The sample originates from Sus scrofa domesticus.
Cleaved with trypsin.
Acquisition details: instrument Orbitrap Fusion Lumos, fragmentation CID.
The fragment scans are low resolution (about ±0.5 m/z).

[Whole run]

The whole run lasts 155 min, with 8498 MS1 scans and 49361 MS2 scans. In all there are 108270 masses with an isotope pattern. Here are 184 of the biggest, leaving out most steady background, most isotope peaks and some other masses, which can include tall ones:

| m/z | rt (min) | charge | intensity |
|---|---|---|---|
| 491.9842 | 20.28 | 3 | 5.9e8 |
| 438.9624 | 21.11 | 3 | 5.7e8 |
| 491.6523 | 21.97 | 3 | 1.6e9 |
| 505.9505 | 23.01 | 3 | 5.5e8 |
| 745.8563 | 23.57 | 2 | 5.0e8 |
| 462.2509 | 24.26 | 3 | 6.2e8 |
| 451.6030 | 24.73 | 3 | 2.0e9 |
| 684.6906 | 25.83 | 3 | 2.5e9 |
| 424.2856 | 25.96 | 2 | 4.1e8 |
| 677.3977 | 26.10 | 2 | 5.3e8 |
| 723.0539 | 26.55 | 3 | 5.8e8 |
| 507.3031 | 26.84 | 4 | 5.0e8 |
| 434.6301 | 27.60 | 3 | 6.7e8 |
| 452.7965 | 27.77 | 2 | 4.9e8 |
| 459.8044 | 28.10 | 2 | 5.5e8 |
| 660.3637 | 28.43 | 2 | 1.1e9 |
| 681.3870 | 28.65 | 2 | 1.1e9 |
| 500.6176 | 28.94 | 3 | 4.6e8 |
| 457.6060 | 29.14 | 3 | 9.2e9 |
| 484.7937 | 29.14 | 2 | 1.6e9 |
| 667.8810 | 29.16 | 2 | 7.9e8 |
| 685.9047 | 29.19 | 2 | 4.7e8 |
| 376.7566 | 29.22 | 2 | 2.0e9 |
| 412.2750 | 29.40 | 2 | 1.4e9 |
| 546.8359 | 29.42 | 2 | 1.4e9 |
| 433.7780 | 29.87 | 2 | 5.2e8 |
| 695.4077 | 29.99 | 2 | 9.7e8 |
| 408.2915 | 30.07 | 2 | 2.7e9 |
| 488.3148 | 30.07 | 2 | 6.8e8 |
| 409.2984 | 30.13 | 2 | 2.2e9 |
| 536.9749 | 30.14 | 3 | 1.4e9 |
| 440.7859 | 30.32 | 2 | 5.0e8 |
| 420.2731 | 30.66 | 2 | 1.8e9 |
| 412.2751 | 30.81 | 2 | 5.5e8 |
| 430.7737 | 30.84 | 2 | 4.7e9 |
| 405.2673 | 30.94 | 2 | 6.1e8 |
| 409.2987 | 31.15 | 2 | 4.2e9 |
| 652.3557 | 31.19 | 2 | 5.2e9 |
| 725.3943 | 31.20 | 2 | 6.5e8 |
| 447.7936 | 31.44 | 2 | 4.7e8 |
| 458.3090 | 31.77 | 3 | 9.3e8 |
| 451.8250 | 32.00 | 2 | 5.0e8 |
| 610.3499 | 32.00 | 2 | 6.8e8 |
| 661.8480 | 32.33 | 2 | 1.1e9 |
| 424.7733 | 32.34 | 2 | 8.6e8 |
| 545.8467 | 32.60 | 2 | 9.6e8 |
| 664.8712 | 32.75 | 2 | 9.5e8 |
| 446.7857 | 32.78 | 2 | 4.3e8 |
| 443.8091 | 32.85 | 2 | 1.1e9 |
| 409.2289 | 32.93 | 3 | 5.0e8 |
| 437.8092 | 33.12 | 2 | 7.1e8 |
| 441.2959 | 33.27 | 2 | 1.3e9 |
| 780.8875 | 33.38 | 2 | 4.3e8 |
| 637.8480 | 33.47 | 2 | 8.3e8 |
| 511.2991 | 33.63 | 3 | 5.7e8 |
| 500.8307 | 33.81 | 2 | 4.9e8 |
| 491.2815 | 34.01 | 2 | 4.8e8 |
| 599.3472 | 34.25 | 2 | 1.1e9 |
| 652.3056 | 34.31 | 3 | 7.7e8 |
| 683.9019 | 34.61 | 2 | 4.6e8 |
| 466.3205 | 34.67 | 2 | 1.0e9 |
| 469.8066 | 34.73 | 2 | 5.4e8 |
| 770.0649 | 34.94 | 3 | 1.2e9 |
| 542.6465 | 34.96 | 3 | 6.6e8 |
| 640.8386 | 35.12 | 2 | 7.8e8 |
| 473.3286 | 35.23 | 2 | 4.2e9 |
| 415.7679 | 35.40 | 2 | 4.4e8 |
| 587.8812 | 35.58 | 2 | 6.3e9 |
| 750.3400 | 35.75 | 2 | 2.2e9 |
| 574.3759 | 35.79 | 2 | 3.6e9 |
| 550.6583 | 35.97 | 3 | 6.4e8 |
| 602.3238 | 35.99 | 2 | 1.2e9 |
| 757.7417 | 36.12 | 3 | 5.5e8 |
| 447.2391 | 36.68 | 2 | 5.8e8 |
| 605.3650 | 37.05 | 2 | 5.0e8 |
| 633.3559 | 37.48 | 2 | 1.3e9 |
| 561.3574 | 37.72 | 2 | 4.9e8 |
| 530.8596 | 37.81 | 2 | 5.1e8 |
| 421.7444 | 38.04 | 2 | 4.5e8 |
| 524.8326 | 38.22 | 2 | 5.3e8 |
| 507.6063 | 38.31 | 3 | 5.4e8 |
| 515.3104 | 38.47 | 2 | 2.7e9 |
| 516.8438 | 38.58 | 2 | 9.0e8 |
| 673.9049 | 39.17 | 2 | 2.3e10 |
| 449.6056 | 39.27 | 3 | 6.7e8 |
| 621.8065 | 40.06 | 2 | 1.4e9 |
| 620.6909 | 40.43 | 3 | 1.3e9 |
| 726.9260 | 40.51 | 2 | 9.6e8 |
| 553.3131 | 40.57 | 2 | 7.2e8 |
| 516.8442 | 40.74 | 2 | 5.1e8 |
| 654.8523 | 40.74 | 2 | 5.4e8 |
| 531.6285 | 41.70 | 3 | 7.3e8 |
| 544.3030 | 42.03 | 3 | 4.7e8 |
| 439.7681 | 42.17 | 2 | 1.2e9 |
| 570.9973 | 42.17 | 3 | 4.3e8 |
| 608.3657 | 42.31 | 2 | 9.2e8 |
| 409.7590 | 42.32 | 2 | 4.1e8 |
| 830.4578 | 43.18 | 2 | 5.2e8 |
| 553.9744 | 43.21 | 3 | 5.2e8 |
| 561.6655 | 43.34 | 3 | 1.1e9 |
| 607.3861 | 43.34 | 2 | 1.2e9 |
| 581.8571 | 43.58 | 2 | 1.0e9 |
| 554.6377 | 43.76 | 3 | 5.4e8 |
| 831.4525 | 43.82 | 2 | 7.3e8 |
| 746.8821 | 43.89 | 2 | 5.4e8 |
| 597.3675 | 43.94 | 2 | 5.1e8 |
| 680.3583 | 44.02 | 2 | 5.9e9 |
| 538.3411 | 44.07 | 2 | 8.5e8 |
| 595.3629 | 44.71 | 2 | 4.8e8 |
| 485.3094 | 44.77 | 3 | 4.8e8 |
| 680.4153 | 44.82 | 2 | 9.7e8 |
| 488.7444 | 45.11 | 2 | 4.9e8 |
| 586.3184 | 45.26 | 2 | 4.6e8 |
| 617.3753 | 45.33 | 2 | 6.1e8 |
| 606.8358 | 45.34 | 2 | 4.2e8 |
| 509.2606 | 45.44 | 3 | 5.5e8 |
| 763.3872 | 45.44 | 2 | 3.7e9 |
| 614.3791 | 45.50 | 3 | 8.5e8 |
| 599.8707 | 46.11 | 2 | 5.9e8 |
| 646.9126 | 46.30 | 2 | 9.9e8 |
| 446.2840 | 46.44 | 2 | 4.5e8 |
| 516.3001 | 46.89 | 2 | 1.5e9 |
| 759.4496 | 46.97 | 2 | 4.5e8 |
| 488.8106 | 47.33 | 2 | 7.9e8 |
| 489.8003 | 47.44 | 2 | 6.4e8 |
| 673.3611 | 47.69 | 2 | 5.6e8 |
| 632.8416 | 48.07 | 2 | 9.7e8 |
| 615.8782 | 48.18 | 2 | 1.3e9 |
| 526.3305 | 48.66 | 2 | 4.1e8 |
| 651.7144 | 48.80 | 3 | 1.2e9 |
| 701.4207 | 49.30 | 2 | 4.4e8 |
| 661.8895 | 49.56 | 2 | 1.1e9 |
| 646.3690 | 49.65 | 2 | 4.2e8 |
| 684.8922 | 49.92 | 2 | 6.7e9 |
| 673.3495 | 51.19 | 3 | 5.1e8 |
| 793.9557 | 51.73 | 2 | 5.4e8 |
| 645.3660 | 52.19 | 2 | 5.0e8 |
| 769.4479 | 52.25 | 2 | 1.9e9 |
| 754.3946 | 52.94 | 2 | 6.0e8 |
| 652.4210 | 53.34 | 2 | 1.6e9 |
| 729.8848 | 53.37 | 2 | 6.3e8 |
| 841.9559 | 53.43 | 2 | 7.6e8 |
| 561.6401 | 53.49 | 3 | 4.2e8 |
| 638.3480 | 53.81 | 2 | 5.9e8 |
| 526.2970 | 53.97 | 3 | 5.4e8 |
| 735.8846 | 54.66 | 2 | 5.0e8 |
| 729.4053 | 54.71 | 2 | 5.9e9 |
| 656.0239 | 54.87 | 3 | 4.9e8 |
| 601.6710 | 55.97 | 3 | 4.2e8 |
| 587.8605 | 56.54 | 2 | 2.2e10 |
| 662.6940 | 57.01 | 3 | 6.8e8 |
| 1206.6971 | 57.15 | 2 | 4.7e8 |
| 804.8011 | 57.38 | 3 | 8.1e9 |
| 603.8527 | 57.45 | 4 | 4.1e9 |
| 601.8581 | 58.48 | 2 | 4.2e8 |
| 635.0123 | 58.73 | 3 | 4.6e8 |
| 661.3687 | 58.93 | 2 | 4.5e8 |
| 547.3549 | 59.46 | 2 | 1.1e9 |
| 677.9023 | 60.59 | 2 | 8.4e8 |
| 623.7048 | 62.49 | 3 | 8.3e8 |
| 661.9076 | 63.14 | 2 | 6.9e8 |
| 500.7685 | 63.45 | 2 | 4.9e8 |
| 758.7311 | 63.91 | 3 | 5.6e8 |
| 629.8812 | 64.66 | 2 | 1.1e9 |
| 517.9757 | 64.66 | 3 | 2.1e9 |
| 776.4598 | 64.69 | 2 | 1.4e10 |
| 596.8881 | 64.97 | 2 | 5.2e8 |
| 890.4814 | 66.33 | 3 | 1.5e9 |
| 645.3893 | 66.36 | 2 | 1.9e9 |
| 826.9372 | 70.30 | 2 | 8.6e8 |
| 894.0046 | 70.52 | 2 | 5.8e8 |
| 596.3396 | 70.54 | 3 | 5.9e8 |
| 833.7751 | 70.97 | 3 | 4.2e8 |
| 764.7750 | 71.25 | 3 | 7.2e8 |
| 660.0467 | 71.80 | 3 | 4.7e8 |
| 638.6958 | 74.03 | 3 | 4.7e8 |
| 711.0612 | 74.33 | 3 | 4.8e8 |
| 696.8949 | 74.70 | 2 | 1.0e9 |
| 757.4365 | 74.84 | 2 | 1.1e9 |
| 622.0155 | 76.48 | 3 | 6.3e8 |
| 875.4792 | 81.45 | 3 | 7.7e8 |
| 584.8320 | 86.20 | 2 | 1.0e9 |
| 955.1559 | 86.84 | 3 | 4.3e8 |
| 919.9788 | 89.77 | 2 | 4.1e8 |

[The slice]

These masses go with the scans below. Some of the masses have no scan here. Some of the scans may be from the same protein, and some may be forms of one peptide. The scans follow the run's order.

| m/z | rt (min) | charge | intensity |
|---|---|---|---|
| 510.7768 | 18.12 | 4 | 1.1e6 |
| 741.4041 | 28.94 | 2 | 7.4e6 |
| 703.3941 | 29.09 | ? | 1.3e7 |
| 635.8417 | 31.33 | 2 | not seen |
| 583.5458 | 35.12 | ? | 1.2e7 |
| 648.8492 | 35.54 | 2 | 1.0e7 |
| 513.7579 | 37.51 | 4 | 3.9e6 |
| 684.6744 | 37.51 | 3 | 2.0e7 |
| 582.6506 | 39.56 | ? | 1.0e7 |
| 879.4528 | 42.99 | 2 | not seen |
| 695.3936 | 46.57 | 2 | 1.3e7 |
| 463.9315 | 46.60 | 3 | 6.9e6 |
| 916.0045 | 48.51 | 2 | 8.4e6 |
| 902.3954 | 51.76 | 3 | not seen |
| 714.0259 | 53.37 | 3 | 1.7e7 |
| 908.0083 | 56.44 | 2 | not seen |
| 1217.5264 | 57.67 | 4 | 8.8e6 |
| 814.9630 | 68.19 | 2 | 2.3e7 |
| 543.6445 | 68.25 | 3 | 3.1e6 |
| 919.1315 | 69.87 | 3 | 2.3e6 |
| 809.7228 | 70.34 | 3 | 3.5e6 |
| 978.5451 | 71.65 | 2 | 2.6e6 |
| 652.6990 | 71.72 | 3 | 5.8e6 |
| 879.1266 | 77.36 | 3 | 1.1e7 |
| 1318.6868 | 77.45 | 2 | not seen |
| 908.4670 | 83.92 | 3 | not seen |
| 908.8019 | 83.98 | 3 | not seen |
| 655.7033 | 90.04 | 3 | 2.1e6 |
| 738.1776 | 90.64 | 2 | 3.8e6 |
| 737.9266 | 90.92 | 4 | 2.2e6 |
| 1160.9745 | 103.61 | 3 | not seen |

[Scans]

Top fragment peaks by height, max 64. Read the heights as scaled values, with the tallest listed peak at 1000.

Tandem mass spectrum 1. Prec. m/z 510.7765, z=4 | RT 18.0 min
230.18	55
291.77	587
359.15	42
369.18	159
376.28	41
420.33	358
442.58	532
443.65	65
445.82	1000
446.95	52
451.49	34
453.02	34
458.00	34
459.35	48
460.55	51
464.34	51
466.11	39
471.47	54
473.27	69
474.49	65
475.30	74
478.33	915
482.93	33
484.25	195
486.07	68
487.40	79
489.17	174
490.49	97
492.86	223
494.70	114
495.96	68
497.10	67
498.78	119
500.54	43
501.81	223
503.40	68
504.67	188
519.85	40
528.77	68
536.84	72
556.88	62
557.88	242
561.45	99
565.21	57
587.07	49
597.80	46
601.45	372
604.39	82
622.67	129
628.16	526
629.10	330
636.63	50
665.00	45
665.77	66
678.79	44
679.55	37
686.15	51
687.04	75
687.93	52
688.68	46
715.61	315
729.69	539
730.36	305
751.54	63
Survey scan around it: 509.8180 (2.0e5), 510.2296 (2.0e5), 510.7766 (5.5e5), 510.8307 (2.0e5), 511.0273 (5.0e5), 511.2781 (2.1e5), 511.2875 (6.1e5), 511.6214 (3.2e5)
Fragment assignments:
369.18  y(3) +PPR
291.77  y(5)^2+ +GR
420.33  y(8)^2+ +AGE
442.58  y(10)^3+ +K[TMT6plex]E
561.45  y(14)^3+
359.15  b(1) +[TMT6plex]-E
601.45  b(7)^2+
729.69  b(10)^2+ +AGE
622.67  b(14)^3+
Leading candidate: [TMT6plex]-ESGPDK[TMT6plex]EAGEGRPPR
Estimated probability: 99%
Protein: 17S U2 SnRNP complex component HTATSF1 (A0A480PH82)

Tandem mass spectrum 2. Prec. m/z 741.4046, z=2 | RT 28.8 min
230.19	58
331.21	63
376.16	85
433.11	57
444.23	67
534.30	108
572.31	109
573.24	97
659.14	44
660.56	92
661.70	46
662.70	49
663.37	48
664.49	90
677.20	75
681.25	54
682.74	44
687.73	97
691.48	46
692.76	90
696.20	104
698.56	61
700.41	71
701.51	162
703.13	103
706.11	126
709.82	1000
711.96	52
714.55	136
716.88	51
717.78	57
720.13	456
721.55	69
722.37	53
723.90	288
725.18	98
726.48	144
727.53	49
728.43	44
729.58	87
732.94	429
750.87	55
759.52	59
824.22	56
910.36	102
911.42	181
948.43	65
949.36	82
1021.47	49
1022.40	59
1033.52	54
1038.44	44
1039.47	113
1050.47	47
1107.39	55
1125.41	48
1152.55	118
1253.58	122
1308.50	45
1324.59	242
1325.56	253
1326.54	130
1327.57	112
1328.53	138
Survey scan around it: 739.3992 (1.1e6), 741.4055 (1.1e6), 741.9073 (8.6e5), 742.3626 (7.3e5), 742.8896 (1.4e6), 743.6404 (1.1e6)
Fragment assignments:
376.16  y(1) +K[TMT6plex]
433.11  y(2) +G
534.30  y(3) +T
663.37  y(4) +E
910.36  y(6) +SC[Carbamidomethyl]
1038.44  y(7) +Q
331.21  b(1) +[TMT6plex]-T
444.23  b(2) +L
572.31  b(3) +Q
948.43  b(6) +SC[Carbamidomethyl]E
Leading candidate: [TMT6plex]-TLQSC[Carbamidomethyl]ETGK[TMT6plex]
Estimated probability: 90%
Protein: Mono-ADP ribosylhydrolase 1 (MACROD1, A0A8D1EX93)

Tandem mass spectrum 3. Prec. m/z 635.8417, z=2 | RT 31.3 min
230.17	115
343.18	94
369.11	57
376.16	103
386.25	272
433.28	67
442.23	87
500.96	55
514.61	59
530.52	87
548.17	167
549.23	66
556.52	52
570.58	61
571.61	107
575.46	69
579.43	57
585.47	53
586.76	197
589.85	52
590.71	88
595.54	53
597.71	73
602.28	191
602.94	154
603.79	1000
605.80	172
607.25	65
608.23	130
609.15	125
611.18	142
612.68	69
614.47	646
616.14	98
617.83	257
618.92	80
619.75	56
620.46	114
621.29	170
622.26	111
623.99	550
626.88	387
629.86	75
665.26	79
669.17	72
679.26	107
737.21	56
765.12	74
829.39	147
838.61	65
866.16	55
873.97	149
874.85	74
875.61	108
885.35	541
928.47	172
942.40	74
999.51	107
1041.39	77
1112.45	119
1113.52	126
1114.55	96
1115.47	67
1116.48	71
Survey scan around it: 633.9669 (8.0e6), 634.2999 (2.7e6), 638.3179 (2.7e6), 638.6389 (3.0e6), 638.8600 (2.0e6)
Fragment assignments:
386.25  y(3) +NPR
829.39  y(7)
928.47  y(8) +V
343.18  b(1) +[TMT6plex]-L
442.23  b(2) +V
602.28  b(3) +C[Carbamidomethyl]
885.35  b(6) +PAD
999.51  b(7) +N
626.88  prec-H2O^2+
Leading candidate: [TMT6plex]-LVC[Carbamidomethyl]PADNPR
Estimated probability: 99%
Protein: von Willebrand factor (VWF, Q28833)

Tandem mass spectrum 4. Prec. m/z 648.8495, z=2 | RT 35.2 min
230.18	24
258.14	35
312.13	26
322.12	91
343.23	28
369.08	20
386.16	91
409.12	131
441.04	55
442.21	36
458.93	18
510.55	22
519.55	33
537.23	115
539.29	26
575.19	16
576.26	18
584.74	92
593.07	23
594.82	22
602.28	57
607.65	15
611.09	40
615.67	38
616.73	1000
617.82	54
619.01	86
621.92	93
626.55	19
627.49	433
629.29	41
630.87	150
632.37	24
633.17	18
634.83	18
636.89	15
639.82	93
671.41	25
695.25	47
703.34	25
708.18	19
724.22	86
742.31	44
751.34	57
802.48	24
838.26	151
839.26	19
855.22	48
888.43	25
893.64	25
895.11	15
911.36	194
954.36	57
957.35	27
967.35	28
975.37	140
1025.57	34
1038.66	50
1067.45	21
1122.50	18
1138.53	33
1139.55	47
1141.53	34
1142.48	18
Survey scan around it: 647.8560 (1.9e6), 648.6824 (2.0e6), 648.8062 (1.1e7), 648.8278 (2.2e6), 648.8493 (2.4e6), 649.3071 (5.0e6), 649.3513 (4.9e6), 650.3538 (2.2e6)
Fragment assignments:
386.16  y(3) +NPR
695.25  y(6) +PPD
855.22  y(7) +C[Carbamidomethyl]
954.36  y(8) +V
343.23  b(1) +[TMT6plex]-L
442.21  b(2) +V
602.28  b(3) +C[Carbamidomethyl]
911.36  b(6) +PPD
1025.57  b(7) +N
1122.50  b(8) +P
369.08  y(3)-NH3
838.26  y(7)-NH3
671.41  a(4)
639.82  prec-H2O^2+
839.26  y(7)-NH3 isotope
Leading candidate: [TMT6plex]-LVC[Carbamidomethyl]PPDNPR
Estimated probability: 99%
Protein: a variant or close relative of von Willebrand factor (VWF, Q28833)

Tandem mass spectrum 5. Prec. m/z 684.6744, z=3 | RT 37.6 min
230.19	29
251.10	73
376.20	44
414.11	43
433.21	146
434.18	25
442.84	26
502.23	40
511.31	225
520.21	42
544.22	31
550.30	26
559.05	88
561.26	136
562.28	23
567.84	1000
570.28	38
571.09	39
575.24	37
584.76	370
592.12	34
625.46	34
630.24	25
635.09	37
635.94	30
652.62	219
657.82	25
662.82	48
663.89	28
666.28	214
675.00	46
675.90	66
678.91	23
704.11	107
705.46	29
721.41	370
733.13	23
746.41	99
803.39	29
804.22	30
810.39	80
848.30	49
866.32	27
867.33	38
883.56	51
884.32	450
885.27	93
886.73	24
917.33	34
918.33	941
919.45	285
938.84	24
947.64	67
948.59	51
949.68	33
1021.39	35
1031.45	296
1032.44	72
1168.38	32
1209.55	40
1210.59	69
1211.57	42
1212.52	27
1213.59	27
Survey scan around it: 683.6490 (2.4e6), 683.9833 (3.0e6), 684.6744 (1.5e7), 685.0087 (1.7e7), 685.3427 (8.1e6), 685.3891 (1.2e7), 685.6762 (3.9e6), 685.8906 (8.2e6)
Fragment assignments:
376.20  y(1) +K[TMT6plex]
433.21  y(2) +G
561.26  y(3) +Q
721.41  y(4) +C[Carbamidomethyl]
884.32  y(5) +Y
1021.39  y(6) +H
511.31  y(6)^2+
567.84  y(7)^2+ +I
625.46  y(8)^2+ +D
675.00  y(9)^2+ +V
575.24  b(3) +[TMT6plex]-SEE
704.11  b(4) +E
803.39  b(5) +V
918.33  b(6) +D
1031.45  b(7) +I
584.76  b(8)^2+ +H
746.41  b(10)^2+ +YC[Carbamidomethyl]
810.39  b(11)^2+ +Q
544.22  y(3)-NH3
866.32  y(5)-H2O
867.33  y(5)-NH3
434.18  y(2) isotope
562.28  y(3) isotope
885.27  y(5) isotope
919.45  b(6) isotope
1032.44  b(7) isotope
Leading candidate: [TMT6plex]-SEEEVDIHYC[Carbamidomethyl]QGK[TMT6plex]
Estimated probability: 99%
Protein: von Willebrand factor (VWF, Q28833)

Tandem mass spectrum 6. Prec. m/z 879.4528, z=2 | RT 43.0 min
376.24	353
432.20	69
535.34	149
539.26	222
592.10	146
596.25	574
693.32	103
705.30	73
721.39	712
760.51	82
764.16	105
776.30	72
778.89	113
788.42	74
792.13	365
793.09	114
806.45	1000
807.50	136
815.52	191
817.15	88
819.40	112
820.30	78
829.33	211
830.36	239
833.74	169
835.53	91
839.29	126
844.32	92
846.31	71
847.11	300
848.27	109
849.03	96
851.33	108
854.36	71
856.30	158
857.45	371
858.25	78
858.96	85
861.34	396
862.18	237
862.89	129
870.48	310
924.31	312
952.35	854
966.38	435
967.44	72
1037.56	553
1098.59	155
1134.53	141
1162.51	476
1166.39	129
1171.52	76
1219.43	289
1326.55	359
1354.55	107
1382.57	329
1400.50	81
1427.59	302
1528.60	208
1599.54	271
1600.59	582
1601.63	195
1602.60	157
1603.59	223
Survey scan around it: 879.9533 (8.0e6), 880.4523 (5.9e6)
Fragment assignments:
376.24  y(1) +K[TMT6plex]
539.26  y(2) +Y
596.25  y(3) +G
806.45  y(5) +PL
966.38  y(6) +C[Carbamidomethyl]
1037.56  y(7) +A
1326.55  y(9) +C[Carbamidomethyl]E
1427.59  y(10) +T
432.20  b(2) +[TMT6plex]-TT
592.10  b(3) +C[Carbamidomethyl]
721.39  b(4) +E
952.35  b(6) +AC[Carbamidomethyl]
1162.51  b(8) +PL
1219.43  b(9) +G
1382.57  b(10) +Y
788.42  y(5)-H2O
705.30  y(10)-H2O^2+
693.32  a(4)
1134.53  a(8)
1354.55  a(10)
870.48  prec-H2O^2+
807.50  y(5) isotope
967.44  y(6) isotope
Leading candidate: [TMT6plex]-TTC[Carbamidomethyl]EAC[Carbamidomethyl]PLGYK[TMT6plex]
Estimated probability: 99%
Protein: von Willebrand factor (VWF, Q28833)

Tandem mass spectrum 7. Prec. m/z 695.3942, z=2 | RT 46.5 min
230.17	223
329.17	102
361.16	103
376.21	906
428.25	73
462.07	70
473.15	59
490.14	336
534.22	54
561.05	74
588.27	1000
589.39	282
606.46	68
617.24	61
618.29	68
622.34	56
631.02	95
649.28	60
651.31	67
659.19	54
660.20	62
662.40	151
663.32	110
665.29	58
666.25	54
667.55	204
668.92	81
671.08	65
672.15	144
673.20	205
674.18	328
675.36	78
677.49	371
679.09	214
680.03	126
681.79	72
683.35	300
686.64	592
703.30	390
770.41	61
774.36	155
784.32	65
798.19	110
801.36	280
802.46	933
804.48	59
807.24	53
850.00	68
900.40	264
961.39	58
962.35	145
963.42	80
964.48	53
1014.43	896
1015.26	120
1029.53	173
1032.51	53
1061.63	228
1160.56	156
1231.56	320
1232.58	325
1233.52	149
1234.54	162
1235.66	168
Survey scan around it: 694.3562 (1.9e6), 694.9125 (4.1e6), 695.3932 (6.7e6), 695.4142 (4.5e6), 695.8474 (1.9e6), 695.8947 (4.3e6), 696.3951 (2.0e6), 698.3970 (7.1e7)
Fragment assignments:
376.21  y(1) +K[TMT6plex]
588.27  y(3) +PD
801.36  y(5) +NV
900.40  y(6) +V
1029.53  y(7) +E
361.16  b(1) +[TMT6plex]-M
490.14  b(2) +E
703.30  b(4) +VN
802.46  b(5) +V
1014.43  b(7) +PD
462.07  a(2)
774.36  a(5)
686.64  prec-H2O^2+
1015.26  b(7) isotope
Leading candidate: [TMT6plex]-MEVNVPDK[TMT6plex]
Estimated probability: 99%
Protein: N-acylneuraminate cytidylyltransferase (CMAS, A0A0B8RZN2)

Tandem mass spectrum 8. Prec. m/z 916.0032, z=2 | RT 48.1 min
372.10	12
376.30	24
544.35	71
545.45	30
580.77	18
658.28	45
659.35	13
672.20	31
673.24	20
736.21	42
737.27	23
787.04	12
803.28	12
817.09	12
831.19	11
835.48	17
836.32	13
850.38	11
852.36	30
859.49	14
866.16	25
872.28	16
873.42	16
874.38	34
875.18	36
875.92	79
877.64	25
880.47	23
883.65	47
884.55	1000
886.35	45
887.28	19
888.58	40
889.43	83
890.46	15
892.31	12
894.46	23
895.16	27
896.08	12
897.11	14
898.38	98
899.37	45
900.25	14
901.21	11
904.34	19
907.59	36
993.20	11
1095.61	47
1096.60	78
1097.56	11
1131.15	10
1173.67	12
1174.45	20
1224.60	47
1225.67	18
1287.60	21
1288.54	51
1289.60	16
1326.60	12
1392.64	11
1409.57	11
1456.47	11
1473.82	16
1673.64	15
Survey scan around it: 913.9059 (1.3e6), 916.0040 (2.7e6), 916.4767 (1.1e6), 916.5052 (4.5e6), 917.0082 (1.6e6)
Fragment assignments:
376.30  y(1) +K[TMT6plex]
544.35  y(3) +PA
658.28  y(4) +N
1095.61  y(8)
1224.60  y(9) +E
736.21  b(4)
1287.60  b(9)
545.45  y(3) isotope
659.35  y(4) isotope
737.27  b(4) isotope
1225.67  y(9) isotope
Leading candidate: [TMT6plex]-EM[Oxidation]TEPLNLNPAK[TMT6plex]
Estimated probability: 90%
Protein: N-acylneuraminate cytidylyltransferase (CMAS, A0A0B8RZN2)

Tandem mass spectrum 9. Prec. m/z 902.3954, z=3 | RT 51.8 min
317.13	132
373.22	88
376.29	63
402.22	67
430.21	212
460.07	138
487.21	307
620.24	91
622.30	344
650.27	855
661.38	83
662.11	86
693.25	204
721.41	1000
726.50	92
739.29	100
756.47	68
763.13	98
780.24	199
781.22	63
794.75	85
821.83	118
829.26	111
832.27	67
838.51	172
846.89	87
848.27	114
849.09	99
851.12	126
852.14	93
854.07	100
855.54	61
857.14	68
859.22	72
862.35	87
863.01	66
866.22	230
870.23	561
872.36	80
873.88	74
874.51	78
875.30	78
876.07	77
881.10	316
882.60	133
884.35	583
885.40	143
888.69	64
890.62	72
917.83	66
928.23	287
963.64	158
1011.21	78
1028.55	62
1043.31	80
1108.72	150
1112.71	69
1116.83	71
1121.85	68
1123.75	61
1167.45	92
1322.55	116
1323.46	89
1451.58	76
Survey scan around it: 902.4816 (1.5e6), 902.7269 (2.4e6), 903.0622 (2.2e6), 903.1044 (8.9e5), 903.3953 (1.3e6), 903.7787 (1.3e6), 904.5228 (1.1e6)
Fragment assignments:
373.22  y(3) +PTR
460.07  y(4) +S
620.24  y(5) +C[Carbamidomethyl]
780.24  y(6) +C[Carbamidomethyl]
851.12  y(7) +A
1011.21  y(8) +C[Carbamidomethyl]
1028.55  y(17)^2+
650.27  b(4)
1108.72  b(8)
1322.55  b(10) +DV
662.11  b(10)^2+
1451.58  b(11) +E
726.50  b(11)^2+
848.27  b(13)^2+ +DQ
928.23  b(14)^2+ +C[Carbamidomethyl]
963.64  b(15)^2+ +A
1043.31  b(16)^2+ +C[Carbamidomethyl]
1167.45  b(18)^2+ +C[Carbamidomethyl]S
622.30  a(4)
763.13  y(6)-NH3 or b(5)
781.22  y(6) isotope
1323.46  b(10) isotope
Leading candidate: [TMT6plex]-AVYSIDTEDVEDQC[Carbamidomethyl]AC[Carbamidomethyl]C[Carbamidomethyl]SPTR
Estimated probability: 99%
Protein: von Willebrand factor (VWF, Q28833)

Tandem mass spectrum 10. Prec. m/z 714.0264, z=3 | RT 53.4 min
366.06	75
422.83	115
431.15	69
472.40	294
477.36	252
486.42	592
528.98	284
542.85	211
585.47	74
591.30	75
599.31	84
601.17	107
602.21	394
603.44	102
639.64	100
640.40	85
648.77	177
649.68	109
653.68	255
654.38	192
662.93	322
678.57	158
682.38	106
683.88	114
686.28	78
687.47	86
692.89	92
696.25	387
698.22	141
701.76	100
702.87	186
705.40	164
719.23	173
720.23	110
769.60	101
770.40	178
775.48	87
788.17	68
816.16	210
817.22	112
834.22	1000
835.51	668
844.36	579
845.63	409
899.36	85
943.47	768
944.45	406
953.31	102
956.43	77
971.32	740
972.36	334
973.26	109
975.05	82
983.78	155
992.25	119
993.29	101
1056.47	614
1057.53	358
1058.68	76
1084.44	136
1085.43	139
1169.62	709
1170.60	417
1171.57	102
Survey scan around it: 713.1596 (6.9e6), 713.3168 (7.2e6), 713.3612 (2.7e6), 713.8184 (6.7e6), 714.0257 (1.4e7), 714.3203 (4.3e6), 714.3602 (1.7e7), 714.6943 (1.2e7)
Fragment assignments:
431.15  y(5)
591.30  y(6) +C[Carbamidomethyl]
719.23  y(8) +GA
834.22  y(9) +N[Deamidated]
971.32  y(10) +H
486.42  y(10)^2+
1084.44  y(11) +L
542.85  y(11)^2+
599.31  y(12)^2+ +I
648.77  y(13)^2+ +V
602.21  b(3) +[TMT6plex]-EQD
844.36  b(5) +LE
943.47  b(6) +V
1056.47  b(7) +I
1169.62  b(8) +L
585.47  b(8)^2+
653.68  b(9)^2+ +H
775.48  b(12)^2+ +N[Deamidated]GA
944.45  b(6) isotope
972.36  y(10) isotope
1057.53  b(7) isotope
1170.60  b(8) isotope
Leading candidate: [TMT6plex]-EQDLEVILHN[Deamidated]GAC[Carbamidomethyl]GAGAR
Estimated probability: 95%
Protein: von Willebrand factor (VWF, Q28833)

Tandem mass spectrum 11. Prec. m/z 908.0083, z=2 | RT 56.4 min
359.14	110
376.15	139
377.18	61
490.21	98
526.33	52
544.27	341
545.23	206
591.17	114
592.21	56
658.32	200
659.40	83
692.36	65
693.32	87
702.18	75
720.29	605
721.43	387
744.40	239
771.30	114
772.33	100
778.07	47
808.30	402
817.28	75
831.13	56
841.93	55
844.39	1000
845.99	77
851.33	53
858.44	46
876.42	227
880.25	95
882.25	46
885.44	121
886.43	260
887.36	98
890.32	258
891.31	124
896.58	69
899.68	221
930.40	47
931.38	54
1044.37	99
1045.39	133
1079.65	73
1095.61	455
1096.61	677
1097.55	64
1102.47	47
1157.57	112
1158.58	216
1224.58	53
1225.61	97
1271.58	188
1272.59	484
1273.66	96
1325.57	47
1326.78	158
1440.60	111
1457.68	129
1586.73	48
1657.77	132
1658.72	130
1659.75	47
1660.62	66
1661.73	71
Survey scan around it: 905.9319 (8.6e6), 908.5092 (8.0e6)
Against scan 8, the neutral mass is about 15.99 Da lighter. Recurring here: that scan's y(1), y(3), y(4), y(8) and y(9). Moved by the same mass: that scan's b(4) to 720.29, b(9) to 1271.58.
Fragment assignments:
376.15  y(1) +K[TMT6plex]
544.27  y(3) +PA
658.32  y(4) +N
771.30  y(5) +L
885.44  y(6) +N
1095.61  y(8) +PL
1224.58  y(9) +E
1325.57  y(10) +T
359.14  b(1) +[TMT6plex]-E
490.21  b(2) +M
591.17  b(3) +T
720.29  b(4) +E
817.28  b(5) +P
930.40  b(6) +L
1044.37  b(7) +N
1157.57  b(8) +L
1271.58  b(9) +N
526.33  y(3)-H2O
702.18  b(4)-H2O
692.36  a(4)
899.68  prec-NH3^2+
592.21  b(3) isotope
659.40  y(4) isotope
Leading candidate: [TMT6plex]-EMTEPLNLNPAK[TMT6plex]
Estimated probability: 99%
Protein: N-acylneuraminate cytidylyltransferase (CMAS, A0A0B8RZN2)

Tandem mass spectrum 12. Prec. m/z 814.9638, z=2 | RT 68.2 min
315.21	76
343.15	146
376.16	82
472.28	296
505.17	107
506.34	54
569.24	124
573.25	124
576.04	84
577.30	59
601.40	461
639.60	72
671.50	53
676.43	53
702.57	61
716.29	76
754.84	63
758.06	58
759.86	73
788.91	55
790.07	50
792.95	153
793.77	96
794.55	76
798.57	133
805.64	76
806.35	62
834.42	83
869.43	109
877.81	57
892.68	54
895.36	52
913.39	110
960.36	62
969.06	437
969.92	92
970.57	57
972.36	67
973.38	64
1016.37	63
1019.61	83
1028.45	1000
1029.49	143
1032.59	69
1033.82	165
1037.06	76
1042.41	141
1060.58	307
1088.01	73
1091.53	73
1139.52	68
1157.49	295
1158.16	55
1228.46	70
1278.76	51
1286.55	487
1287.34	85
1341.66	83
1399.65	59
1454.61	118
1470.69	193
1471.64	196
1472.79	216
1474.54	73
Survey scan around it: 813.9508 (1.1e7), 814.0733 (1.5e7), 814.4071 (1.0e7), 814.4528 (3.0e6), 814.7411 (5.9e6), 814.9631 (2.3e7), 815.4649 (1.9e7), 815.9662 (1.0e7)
Fragment assignments:
569.24  y(5)
716.29  y(6) +F
1028.45  y(9) +PNT
1286.55  y(11) +EE
343.15  b(1) +[TMT6plex]-I
601.40  b(3) +EE
913.39  b(6) +PNT
1060.58  b(7) +F
1228.46  b(9) +PA
1341.66  b(10) +I
1454.61  b(11) +L
895.36  b(6)-H2O
1042.41  b(7)-H2O
315.21  a(1)
573.25  a(3)
472.28  y(4) or b(2)
1157.49  y(10) or b(8)
1029.49  y(9) isotope
Leading candidate: [TMT6plex]-IEEPNTFPAILR
Estimated probability: 99%
Protein: N-acetylglucosamine-6-sulfatase (GNS, A0A0B8RSW0)

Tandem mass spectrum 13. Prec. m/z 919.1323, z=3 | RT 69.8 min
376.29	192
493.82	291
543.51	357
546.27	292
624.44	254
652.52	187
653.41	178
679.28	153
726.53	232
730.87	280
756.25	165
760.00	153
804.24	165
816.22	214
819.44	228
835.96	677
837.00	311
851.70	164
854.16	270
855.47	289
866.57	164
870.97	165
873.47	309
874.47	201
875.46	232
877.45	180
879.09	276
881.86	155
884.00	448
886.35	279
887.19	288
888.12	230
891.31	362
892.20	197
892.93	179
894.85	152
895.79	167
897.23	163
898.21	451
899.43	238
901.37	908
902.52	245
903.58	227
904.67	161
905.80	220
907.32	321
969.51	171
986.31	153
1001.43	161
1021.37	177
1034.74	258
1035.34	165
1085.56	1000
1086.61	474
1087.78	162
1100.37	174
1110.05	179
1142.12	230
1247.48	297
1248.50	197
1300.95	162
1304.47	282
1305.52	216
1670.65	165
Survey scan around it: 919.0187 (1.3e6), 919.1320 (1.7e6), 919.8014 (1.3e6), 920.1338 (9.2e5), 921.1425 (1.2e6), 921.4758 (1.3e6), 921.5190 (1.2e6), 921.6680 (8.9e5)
Fragment assignments:
546.27  y(4)
1035.34  y(8)
1247.48  y(10) +PD
624.44  y(10)^2+
1304.47  y(11) +G
730.87  y(13)^2+ +GV
1670.65  y(15) +PI
835.96  y(15)^2+
986.31  b(7)
493.82  b(7)^2+
1085.56  b(8) +V
543.51  b(8)^2+
726.53  b(12)^2+
969.51  b(7)-NH3
901.37  b(16)-H2O^2+
1086.61  b(8) isotope
1248.50  y(10) isotope
1305.52  y(11) isotope
Leading candidate: [TMT6plex]-M[Oxidation]PGDIQVVPIGVGPDVDM[Oxidation]QELER
Estimated probability: 90%
Protein: von Willebrand factor (VWF, Q28833)

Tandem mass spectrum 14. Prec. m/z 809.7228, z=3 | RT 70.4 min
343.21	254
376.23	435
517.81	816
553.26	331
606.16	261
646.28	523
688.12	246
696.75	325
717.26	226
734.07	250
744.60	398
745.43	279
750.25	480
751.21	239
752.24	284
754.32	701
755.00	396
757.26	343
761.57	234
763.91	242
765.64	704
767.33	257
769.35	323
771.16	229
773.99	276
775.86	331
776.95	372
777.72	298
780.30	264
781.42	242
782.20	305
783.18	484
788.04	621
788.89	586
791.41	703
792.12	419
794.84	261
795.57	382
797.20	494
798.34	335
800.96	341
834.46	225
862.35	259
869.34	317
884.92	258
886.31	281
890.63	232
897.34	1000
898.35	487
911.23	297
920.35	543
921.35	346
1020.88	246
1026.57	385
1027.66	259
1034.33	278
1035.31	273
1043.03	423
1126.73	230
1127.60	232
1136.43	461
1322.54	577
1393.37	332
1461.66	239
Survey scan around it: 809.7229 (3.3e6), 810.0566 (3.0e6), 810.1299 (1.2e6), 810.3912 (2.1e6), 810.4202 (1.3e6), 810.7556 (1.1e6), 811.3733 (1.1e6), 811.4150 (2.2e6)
Fragment assignments:
606.16  y(6)
920.35  y(8) +WQ
1136.43  y(10) +TD
1322.54  y(12) +GE
765.64  y(14)^2+ +HA
1043.03  y(18)^2+
343.21  b(1) +[TMT6plex]-L
750.25  b(4) +PYF
897.34  b(5) +F
517.81  b(6)^2+ +H
553.26  b(7)^2+ +A
646.28  b(9)^2+ +GE
696.75  b(10)^2+ +T
754.32  b(11)^2+ +D
911.23  b(13)^2+ +WQ
717.26  y(7)-NH3
751.21  b(4) isotope
898.35  b(5) isotope
921.35  y(8) isotope
Leading candidate: [TMT6plex]-LPYFFHAGETDWQGTSADR
Estimated probability: 99%
Protein: Adenosine deaminase 2 (ADA2, P58780)

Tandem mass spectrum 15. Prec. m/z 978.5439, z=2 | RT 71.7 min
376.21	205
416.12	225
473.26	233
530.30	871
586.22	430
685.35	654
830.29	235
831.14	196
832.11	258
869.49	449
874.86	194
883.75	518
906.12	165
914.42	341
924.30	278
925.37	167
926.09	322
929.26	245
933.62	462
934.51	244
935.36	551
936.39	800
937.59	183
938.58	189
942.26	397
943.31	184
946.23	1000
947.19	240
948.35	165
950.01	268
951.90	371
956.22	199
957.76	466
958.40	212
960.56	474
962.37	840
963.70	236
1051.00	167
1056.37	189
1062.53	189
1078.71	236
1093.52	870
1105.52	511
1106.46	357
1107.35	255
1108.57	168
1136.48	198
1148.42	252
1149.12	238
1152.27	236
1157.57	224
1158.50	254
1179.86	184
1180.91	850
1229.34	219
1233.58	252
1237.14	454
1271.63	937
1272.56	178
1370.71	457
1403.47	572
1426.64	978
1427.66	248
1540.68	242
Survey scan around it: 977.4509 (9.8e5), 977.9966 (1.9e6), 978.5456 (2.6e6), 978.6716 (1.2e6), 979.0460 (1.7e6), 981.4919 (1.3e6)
Fragment assignments:
376.21  y(1) +K[TMT6plex]
530.30  y(3) +GP
1271.63  y(9)
1370.71  y(10) +V
1540.68  y(12) +GI
416.12  b(2) +[TMT6plex]-AD
586.22  b(4) +GI
685.35  b(5) +V
1426.64  b(11)
1157.57  y(8)-NH3
473.26  b(3) or y(2)
1272.56  y(9) isotope
1427.66  b(11) isotope
Leading candidate: [TMT6plex]-ADGIVPETWIDGPK[TMT6plex]
Estimated probability: 90%
Protein: Large ribosomal subunit protein uL24m (MRPL24, F1RHJ1)

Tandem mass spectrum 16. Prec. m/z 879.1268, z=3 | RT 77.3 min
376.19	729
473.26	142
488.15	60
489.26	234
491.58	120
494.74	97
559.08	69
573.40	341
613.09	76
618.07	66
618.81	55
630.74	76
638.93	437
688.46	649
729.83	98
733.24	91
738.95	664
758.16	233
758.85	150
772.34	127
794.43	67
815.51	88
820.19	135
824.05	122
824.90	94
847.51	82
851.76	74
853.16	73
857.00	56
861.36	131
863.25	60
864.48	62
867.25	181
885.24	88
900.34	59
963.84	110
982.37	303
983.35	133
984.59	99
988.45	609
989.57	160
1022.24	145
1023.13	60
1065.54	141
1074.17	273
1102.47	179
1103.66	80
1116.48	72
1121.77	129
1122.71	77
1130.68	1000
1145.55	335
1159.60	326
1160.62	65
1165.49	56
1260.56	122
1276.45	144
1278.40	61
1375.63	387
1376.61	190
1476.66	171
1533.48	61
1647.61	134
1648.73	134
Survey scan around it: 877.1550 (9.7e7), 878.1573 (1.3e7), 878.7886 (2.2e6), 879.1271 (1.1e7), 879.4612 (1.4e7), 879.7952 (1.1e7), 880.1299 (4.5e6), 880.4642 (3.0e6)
Fragment assignments:
376.19  y(1) +K[TMT6plex]
489.26  y(2) +I
733.24  y(4) +DE
988.45  y(7) +PAS
494.74  y(7)^2+
1102.47  y(8) +N
1159.60  y(9) +G
1260.56  y(10) +T
630.74  y(10)^2+
488.15  b(2) +[TMT6plex]-EE
559.08  b(3) +A
982.37  b(7)
1145.55  b(8) +Y
573.40  b(8)^2+
1276.45  b(9) +M
638.93  b(9)^2+
1375.63  b(10) +V
688.46  b(10)^2+
1476.66  b(11) +T
738.95  b(11)^2+
1647.61  b(13) +GN
1074.17  b(18)^2+
1130.68  b(19)^2+ +I
729.83  b(11)-H2O^2+
815.51  b(13)-H2O^2+
983.35  b(7) isotope
989.57  y(7) isotope
1103.66  y(8) isotope
1160.62  y(9) isotope
1376.61  b(10) isotope
1648.73  b(13) isotope
Leading candidate: [TMT6plex]-EEAPNLVYMVTGNPASDEIK[TMT6plex]
Estimated probability: 99%
Protein: von Willebrand factor (VWF, Q28833)

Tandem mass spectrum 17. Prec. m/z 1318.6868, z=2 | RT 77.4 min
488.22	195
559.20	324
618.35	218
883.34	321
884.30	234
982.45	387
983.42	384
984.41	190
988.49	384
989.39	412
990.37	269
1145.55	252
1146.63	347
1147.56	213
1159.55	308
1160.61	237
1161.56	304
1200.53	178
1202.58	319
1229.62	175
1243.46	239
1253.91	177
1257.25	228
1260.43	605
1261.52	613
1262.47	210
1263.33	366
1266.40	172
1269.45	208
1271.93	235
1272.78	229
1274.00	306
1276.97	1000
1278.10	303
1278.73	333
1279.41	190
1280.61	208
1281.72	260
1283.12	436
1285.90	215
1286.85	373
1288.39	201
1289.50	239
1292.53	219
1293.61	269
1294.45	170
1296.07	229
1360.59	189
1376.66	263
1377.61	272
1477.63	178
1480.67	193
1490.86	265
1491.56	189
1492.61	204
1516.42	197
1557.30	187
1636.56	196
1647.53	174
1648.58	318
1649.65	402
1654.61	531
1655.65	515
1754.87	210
Fragment assignments:
618.35  y(3) +EIK[TMT6plex]
988.49  y(7)
1261.52  y(10) +TGN[Deamidated]
1360.59  y(11) +V
1491.56  y(12) +M
1654.61  y(13) +Y
488.22  b(2) +[TMT6plex]-EE
559.20  b(3) +A
883.34  b(6) +PNL
982.45  b(7) +V
1145.55  b(8) +Y
1648.58  b(13)
1243.46  y(10)-H2O
884.30  b(6) isotope
1262.47  y(10) isotope
1492.61  y(12) isotope
1649.65  b(13) isotope
1655.65  y(13) isotope
Leading candidate: [TMT6plex]-EEAPNLVYMVTGN[Deamidated]PASDEIK[TMT6plex]
Estimated probability: 45%
Other contenders: [TMT6plex]-EEAPNLVYMVTGNPASDEIK[TMT6plex] picked at isotope +1, 40%; [TMT6plex]-EEAPN[Deamidated]LVYMVTGNPASDEIK[TMT6plex], 5%
Deamidation and a 13C precursor both add about 1 Da.
Protein: von Willebrand factor (VWF, Q28833)

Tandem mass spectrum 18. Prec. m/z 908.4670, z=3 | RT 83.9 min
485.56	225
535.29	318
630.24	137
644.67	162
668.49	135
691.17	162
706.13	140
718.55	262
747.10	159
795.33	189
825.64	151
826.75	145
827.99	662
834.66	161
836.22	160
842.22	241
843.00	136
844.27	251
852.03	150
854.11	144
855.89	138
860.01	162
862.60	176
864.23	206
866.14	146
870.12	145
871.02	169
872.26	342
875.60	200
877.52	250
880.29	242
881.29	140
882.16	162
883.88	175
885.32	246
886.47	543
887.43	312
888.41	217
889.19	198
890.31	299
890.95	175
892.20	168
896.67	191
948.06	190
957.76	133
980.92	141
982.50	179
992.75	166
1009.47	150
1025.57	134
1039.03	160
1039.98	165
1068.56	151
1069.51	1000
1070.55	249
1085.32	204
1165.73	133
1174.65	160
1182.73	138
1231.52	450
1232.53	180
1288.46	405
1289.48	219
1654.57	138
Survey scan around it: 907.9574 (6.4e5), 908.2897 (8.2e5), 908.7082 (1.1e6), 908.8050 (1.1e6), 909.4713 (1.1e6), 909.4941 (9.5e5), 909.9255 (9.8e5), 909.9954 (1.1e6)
Fragment assignments:
1231.52  y(10)
1288.46  y(11) +G
644.67  y(11)^2+
1654.57  y(15)
827.99  y(15)^2+
877.52  y(16)^2+ +V
630.24  b(4)
1069.51  b(8)
535.29  b(8)^2+
718.55  b(12)^2+
747.10  b(13)^2+ +G
795.33  b(14)^2+ +P
1025.57  b(18)^2+
1070.55  b(8) isotope
1232.53  y(10) isotope
1289.48  y(11) isotope
Leading candidate: [TMT6plex]-MPGDIQVVPIGVGPDVDMQELER
Estimated probability: 90%
Protein: von Willebrand factor (VWF, Q28833)

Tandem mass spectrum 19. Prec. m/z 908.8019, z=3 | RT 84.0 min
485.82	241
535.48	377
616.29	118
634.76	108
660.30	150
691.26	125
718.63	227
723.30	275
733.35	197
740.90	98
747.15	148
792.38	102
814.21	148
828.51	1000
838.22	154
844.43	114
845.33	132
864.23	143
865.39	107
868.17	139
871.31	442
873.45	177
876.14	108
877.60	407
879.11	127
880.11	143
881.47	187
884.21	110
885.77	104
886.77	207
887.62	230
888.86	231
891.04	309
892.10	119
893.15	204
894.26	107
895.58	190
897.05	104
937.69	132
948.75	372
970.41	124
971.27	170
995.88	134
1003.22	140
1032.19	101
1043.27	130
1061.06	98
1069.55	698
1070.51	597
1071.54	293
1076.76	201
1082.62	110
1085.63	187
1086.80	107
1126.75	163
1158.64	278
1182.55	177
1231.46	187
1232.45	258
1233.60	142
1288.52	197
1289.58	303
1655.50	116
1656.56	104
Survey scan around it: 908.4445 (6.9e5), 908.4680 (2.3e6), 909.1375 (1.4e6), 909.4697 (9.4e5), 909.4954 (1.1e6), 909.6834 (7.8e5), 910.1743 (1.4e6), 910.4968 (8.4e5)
Fragment assignments:
1231.46  y(10)
616.29  y(10)^2+
1288.52  y(11) +G
723.30  y(13)^2+ +GV
877.60  y(16)^2+ +VPI
1182.55  y(22)^2+
871.31  b(6)
970.41  b(7) +V
1069.55  b(8) +V
535.48  b(8)^2+
718.63  b(12)^2+
747.15  b(13)^2+ +G
1070.51  b(8) isotope
Leading candidate: [TMT6plex]-MPGDIQVVPIGVGPDVDMQELER picked at isotope +1
Estimated probability: 65%
Other contenders: [TMT6plex]-MPGDIQVVPIGVGPDVDMQ[Deamidated]ELER, 5%
Deamidation and a 13C precursor both add about 1 Da.
Protein: von Willebrand factor (VWF, Q28833), if the peptide is right

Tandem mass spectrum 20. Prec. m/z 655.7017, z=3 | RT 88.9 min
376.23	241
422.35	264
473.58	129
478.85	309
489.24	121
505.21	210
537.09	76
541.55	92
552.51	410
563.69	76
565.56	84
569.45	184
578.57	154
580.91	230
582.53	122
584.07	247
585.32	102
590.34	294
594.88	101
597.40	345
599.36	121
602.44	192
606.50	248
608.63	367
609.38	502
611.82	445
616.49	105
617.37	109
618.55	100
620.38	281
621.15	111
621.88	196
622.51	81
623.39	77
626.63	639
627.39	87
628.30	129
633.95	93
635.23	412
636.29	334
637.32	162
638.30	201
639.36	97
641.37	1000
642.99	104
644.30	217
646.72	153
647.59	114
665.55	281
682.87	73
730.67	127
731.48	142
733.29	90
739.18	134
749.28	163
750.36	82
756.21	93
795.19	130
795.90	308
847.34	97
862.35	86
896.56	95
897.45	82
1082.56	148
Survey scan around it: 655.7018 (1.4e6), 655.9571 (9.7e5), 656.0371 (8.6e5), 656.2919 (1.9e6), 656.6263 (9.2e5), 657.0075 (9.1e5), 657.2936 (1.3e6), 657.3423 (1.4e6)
Fragment assignments:
376.23  y(1) +K[TMT6plex]
749.28  y(4) +LME
862.35  y(5) +L
422.35  b(5)^2+
478.85  b(6)^2+ +I
552.51  b(7)^2+ +F
608.63  b(8)^2+ +L
665.55  b(9)^2+ +L
795.90  b(11)^2+ +ME
505.21  y(2) or y(6)^2+
730.67  y(10)^2+ or b(10)^2+
750.36  y(4) isotope
Leading candidate: [TMT6plex]-EFAEHIFLLMEK[TMT6plex]
Estimated probability: 99%
Protein: N-acylneuraminate cytidylyltransferase (CMAS, A0A0B8RZN2)

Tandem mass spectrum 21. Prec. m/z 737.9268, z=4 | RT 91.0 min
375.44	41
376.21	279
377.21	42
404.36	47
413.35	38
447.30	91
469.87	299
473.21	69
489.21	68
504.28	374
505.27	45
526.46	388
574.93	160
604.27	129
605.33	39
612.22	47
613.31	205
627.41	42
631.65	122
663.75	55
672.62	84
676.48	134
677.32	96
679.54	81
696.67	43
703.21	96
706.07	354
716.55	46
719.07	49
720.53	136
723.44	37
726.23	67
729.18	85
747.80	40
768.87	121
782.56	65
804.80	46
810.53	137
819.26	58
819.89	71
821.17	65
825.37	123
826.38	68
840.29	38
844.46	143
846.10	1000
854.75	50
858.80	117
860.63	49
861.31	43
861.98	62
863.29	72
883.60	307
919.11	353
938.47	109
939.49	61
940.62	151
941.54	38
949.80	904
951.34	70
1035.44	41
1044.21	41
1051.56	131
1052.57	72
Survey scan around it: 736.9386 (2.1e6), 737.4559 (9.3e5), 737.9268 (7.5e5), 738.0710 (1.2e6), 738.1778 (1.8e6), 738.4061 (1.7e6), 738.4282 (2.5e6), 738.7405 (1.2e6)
Fragment assignments:
376.21  y(1) +K[TMT6plex]
489.21  y(2) +L
604.27  y(3) +D
863.29  y(5) +C[Carbamidomethyl]V
844.46  y(13)^2+
949.80  y(15)^2+ +PL
825.37  b(6)
938.47  b(7) +I
469.87  b(7)^2+
1051.56  b(8) +L
526.46  b(8)^2+
574.93  b(9)^2+ +P
940.62  y(15)-H2O^2+
703.21  y(4) or y(10)^2+
377.21  y(1) isotope
605.33  y(3) isotope
826.38  b(6) isotope
939.49  b(7) isotope
1052.57  b(8) isotope
Leading candidate: [TMT6plex]-IQAPSVILPLPGQSVDQLC[Carbamidomethyl]VDLK[TMT6plex]
Estimated probability: 90%
Protein: Inter-alpha-trypsin inhibitor heavy chain 4 (A0A8D1VGB0)

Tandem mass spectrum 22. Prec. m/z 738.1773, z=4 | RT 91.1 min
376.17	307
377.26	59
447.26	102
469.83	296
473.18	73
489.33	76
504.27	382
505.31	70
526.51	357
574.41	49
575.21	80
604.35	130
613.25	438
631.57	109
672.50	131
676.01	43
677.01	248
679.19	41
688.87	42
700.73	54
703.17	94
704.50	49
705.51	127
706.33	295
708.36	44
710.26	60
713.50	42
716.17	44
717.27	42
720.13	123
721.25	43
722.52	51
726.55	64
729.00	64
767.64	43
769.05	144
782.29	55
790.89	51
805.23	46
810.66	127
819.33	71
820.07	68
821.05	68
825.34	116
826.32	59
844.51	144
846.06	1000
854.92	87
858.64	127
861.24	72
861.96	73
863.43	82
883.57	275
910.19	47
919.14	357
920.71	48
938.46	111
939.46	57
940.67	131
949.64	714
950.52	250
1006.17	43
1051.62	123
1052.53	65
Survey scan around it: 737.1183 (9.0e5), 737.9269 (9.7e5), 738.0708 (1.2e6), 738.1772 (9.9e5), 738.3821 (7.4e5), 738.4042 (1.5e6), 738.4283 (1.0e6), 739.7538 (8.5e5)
Fragment assignments:
376.17  y(1) +K[TMT6plex]
489.33  y(2) +L
604.35  y(3) +D
863.43  y(5) +C[Carbamidomethyl]V
844.51  y(13)^2+
949.64  y(15)^2+ +PL
1006.17  y(16)^2+ +L
825.34  b(6)
938.46  b(7) +I
469.83  b(7)^2+
1051.62  b(8) +L
631.57  b(10)^2+ +PL
377.26  y(1) isotope
826.32  b(6) isotope
939.46  b(7) isotope
1052.53  b(8) isotope
Leading candidate: [TMT6plex]-IQAPSVILPLPGQSVDQLC[Carbamidomethyl]VDLK[TMT6plex] picked at isotope +1
Estimated probability: 99%
Protein: Inter-alpha-trypsin inhibitor heavy chain 4 (A0A8D1VGB0)

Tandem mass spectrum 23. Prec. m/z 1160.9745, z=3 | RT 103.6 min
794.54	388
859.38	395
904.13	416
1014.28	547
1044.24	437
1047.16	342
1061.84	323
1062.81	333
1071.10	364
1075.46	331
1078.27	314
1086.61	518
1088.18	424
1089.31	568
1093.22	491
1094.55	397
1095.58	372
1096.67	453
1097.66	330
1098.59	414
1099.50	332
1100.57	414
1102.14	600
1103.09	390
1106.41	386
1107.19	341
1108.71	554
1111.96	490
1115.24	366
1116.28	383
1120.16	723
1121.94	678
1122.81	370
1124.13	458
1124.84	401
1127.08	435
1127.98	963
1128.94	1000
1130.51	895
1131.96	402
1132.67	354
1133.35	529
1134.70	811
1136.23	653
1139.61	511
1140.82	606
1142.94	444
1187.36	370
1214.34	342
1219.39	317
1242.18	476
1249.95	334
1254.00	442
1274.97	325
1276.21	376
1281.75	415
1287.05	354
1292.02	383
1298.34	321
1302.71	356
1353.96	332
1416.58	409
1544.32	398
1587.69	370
Fragment assignments:
1100.57  y(8)
904.13  b(16)^2+
1276.21  b(23)^2+
Leading candidate: [TMT6plex]-ASGSLQQLSLDSATFASPQDFGLVLQTLK[TMT6plex]
Estimated probability: 60%
Protein: Leucine-rich repeat-containing protein 41 (A0A480IRY4), if the peptide is right

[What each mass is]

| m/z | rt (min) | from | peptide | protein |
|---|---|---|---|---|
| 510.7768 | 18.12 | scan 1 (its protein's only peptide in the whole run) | [TMT6plex]-ESGPDK[TMT6plex]EAGEGRPPR | 17S U2 SnRNP complex component HTATSF1 (A0A480PH82) (rests on one peptide) |
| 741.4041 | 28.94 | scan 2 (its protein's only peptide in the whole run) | [TMT6plex]-TLQSC[Carbamidomethyl]ETGK[TMT6plex] | MACROD1 (rests on one peptide) |
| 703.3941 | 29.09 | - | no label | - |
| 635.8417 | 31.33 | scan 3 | [TMT6plex]-LVC[Carbamidomethyl]PADNPR | VWF |
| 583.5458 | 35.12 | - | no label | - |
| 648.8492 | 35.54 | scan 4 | [TMT6plex]-LVC[Carbamidomethyl]PPDNPR | a variant or close relative of VWF |
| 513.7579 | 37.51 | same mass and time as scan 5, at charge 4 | [TMT6plex]-SEEEVDIHYC[Carbamidomethyl]QGK[TMT6plex] | VWF |
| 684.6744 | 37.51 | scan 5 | [TMT6plex]-SEEEVDIHYC[Carbamidomethyl]QGK[TMT6plex] | VWF |
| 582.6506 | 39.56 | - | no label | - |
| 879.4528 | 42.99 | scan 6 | [TMT6plex]-TTC[Carbamidomethyl]EAC[Carbamidomethyl]PLGYK[TMT6plex] | VWF |
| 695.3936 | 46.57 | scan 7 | [TMT6plex]-MEVNVPDK[TMT6plex] | CMAS |
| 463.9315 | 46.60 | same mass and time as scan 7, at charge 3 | [TMT6plex]-MEVNVPDK[TMT6plex] | CMAS |
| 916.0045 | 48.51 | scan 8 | [TMT6plex]-EM[Oxidation]TEPLNLNPAK[TMT6plex] | CMAS |
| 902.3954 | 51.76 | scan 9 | [TMT6plex]-AVYSIDTEDVEDQC[Carbamidomethyl]AC[Carbamidomethyl]C[Carbamidomethyl]SPTR | VWF |
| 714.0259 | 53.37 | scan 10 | [TMT6plex]-EQDLEVILHN[Deamidated]GAC[Carbamidomethyl]GAGAR | VWF |
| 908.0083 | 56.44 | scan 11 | [TMT6plex]-EMTEPLNLNPAK[TMT6plex] | CMAS |
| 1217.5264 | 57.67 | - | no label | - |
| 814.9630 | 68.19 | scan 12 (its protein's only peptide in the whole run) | [TMT6plex]-IEEPNTFPAILR | GNS (rests on one peptide) |
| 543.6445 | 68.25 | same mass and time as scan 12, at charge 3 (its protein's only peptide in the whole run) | [TMT6plex]-IEEPNTFPAILR | GNS (rests on one peptide) |
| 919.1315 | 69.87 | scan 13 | [TMT6plex]-M[Oxidation]PGDIQVVPIGVGPDVDM[Oxidation]QELER | VWF |
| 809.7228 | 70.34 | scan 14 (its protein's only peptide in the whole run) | [TMT6plex]-LPYFFHAGETDWQGTSADR | ADA2 (rests on one peptide) |
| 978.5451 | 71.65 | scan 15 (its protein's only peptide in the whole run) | [TMT6plex]-ADGIVPETWIDGPK[TMT6plex] | MRPL24 (rests on one peptide) |
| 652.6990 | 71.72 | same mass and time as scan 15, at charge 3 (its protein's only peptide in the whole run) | [TMT6plex]-ADGIVPETWIDGPK[TMT6plex] | MRPL24 (rests on one peptide) |
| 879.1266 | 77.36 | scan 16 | [TMT6plex]-EEAPNLVYMVTGNPASDEIK[TMT6plex] | VWF |
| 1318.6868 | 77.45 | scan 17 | [TMT6plex]-EEAPNLVYMVTGN[Deamidated]PASDEIK[TMT6plex] (uncertain) | VWF |
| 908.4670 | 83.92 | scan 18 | [TMT6plex]-MPGDIQVVPIGVGPDVDMQELER | VWF |
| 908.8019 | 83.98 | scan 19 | [TMT6plex]-MPGDIQVVPIGVGPDVDMQELER picked at isotope +1 (uncertain) | VWF, if the peptide is right |
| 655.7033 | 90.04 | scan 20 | [TMT6plex]-EFAEHIFLLMEK[TMT6plex] | CMAS |
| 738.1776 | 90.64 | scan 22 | [TMT6plex]-IQAPSVILPLPGQSVDQLC[Carbamidomethyl]VDLK[TMT6plex] picked at isotope +1 | Inter-alpha-trypsin inhibitor heavy chain 4 (A0A8D1VGB0) |
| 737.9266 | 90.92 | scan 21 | [TMT6plex]-IQAPSVILPLPGQSVDQLC[Carbamidomethyl]VDLK[TMT6plex] | Inter-alpha-trypsin inhibitor heavy chain 4 (A0A8D1VGB0) |
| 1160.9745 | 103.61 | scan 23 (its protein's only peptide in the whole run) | [TMT6plex]-ASGSLQQLSLDSATFASPQDFGLVLQTLK[TMT6plex] (uncertain) | Leucine-rich repeat-containing protein 41 (A0A480IRY4), if the peptide is right (rests on one peptide) |

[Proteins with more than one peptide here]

- Scans 3, 4, 5, 6, 9, 10, 13, 16, 17 and 18: 8 peptides of von Willebrand factor (VWF, Q28833) or of its close relatives. Scan 19 may belong here too.
- Scans 7, 8, 11 and 20: 3 peptides of N-acylneuraminate cytidylyltransferase (CMAS, A0A0B8RZN2). These scans cover residues 189-200, 343-350 and 416-427 of its 434 residues.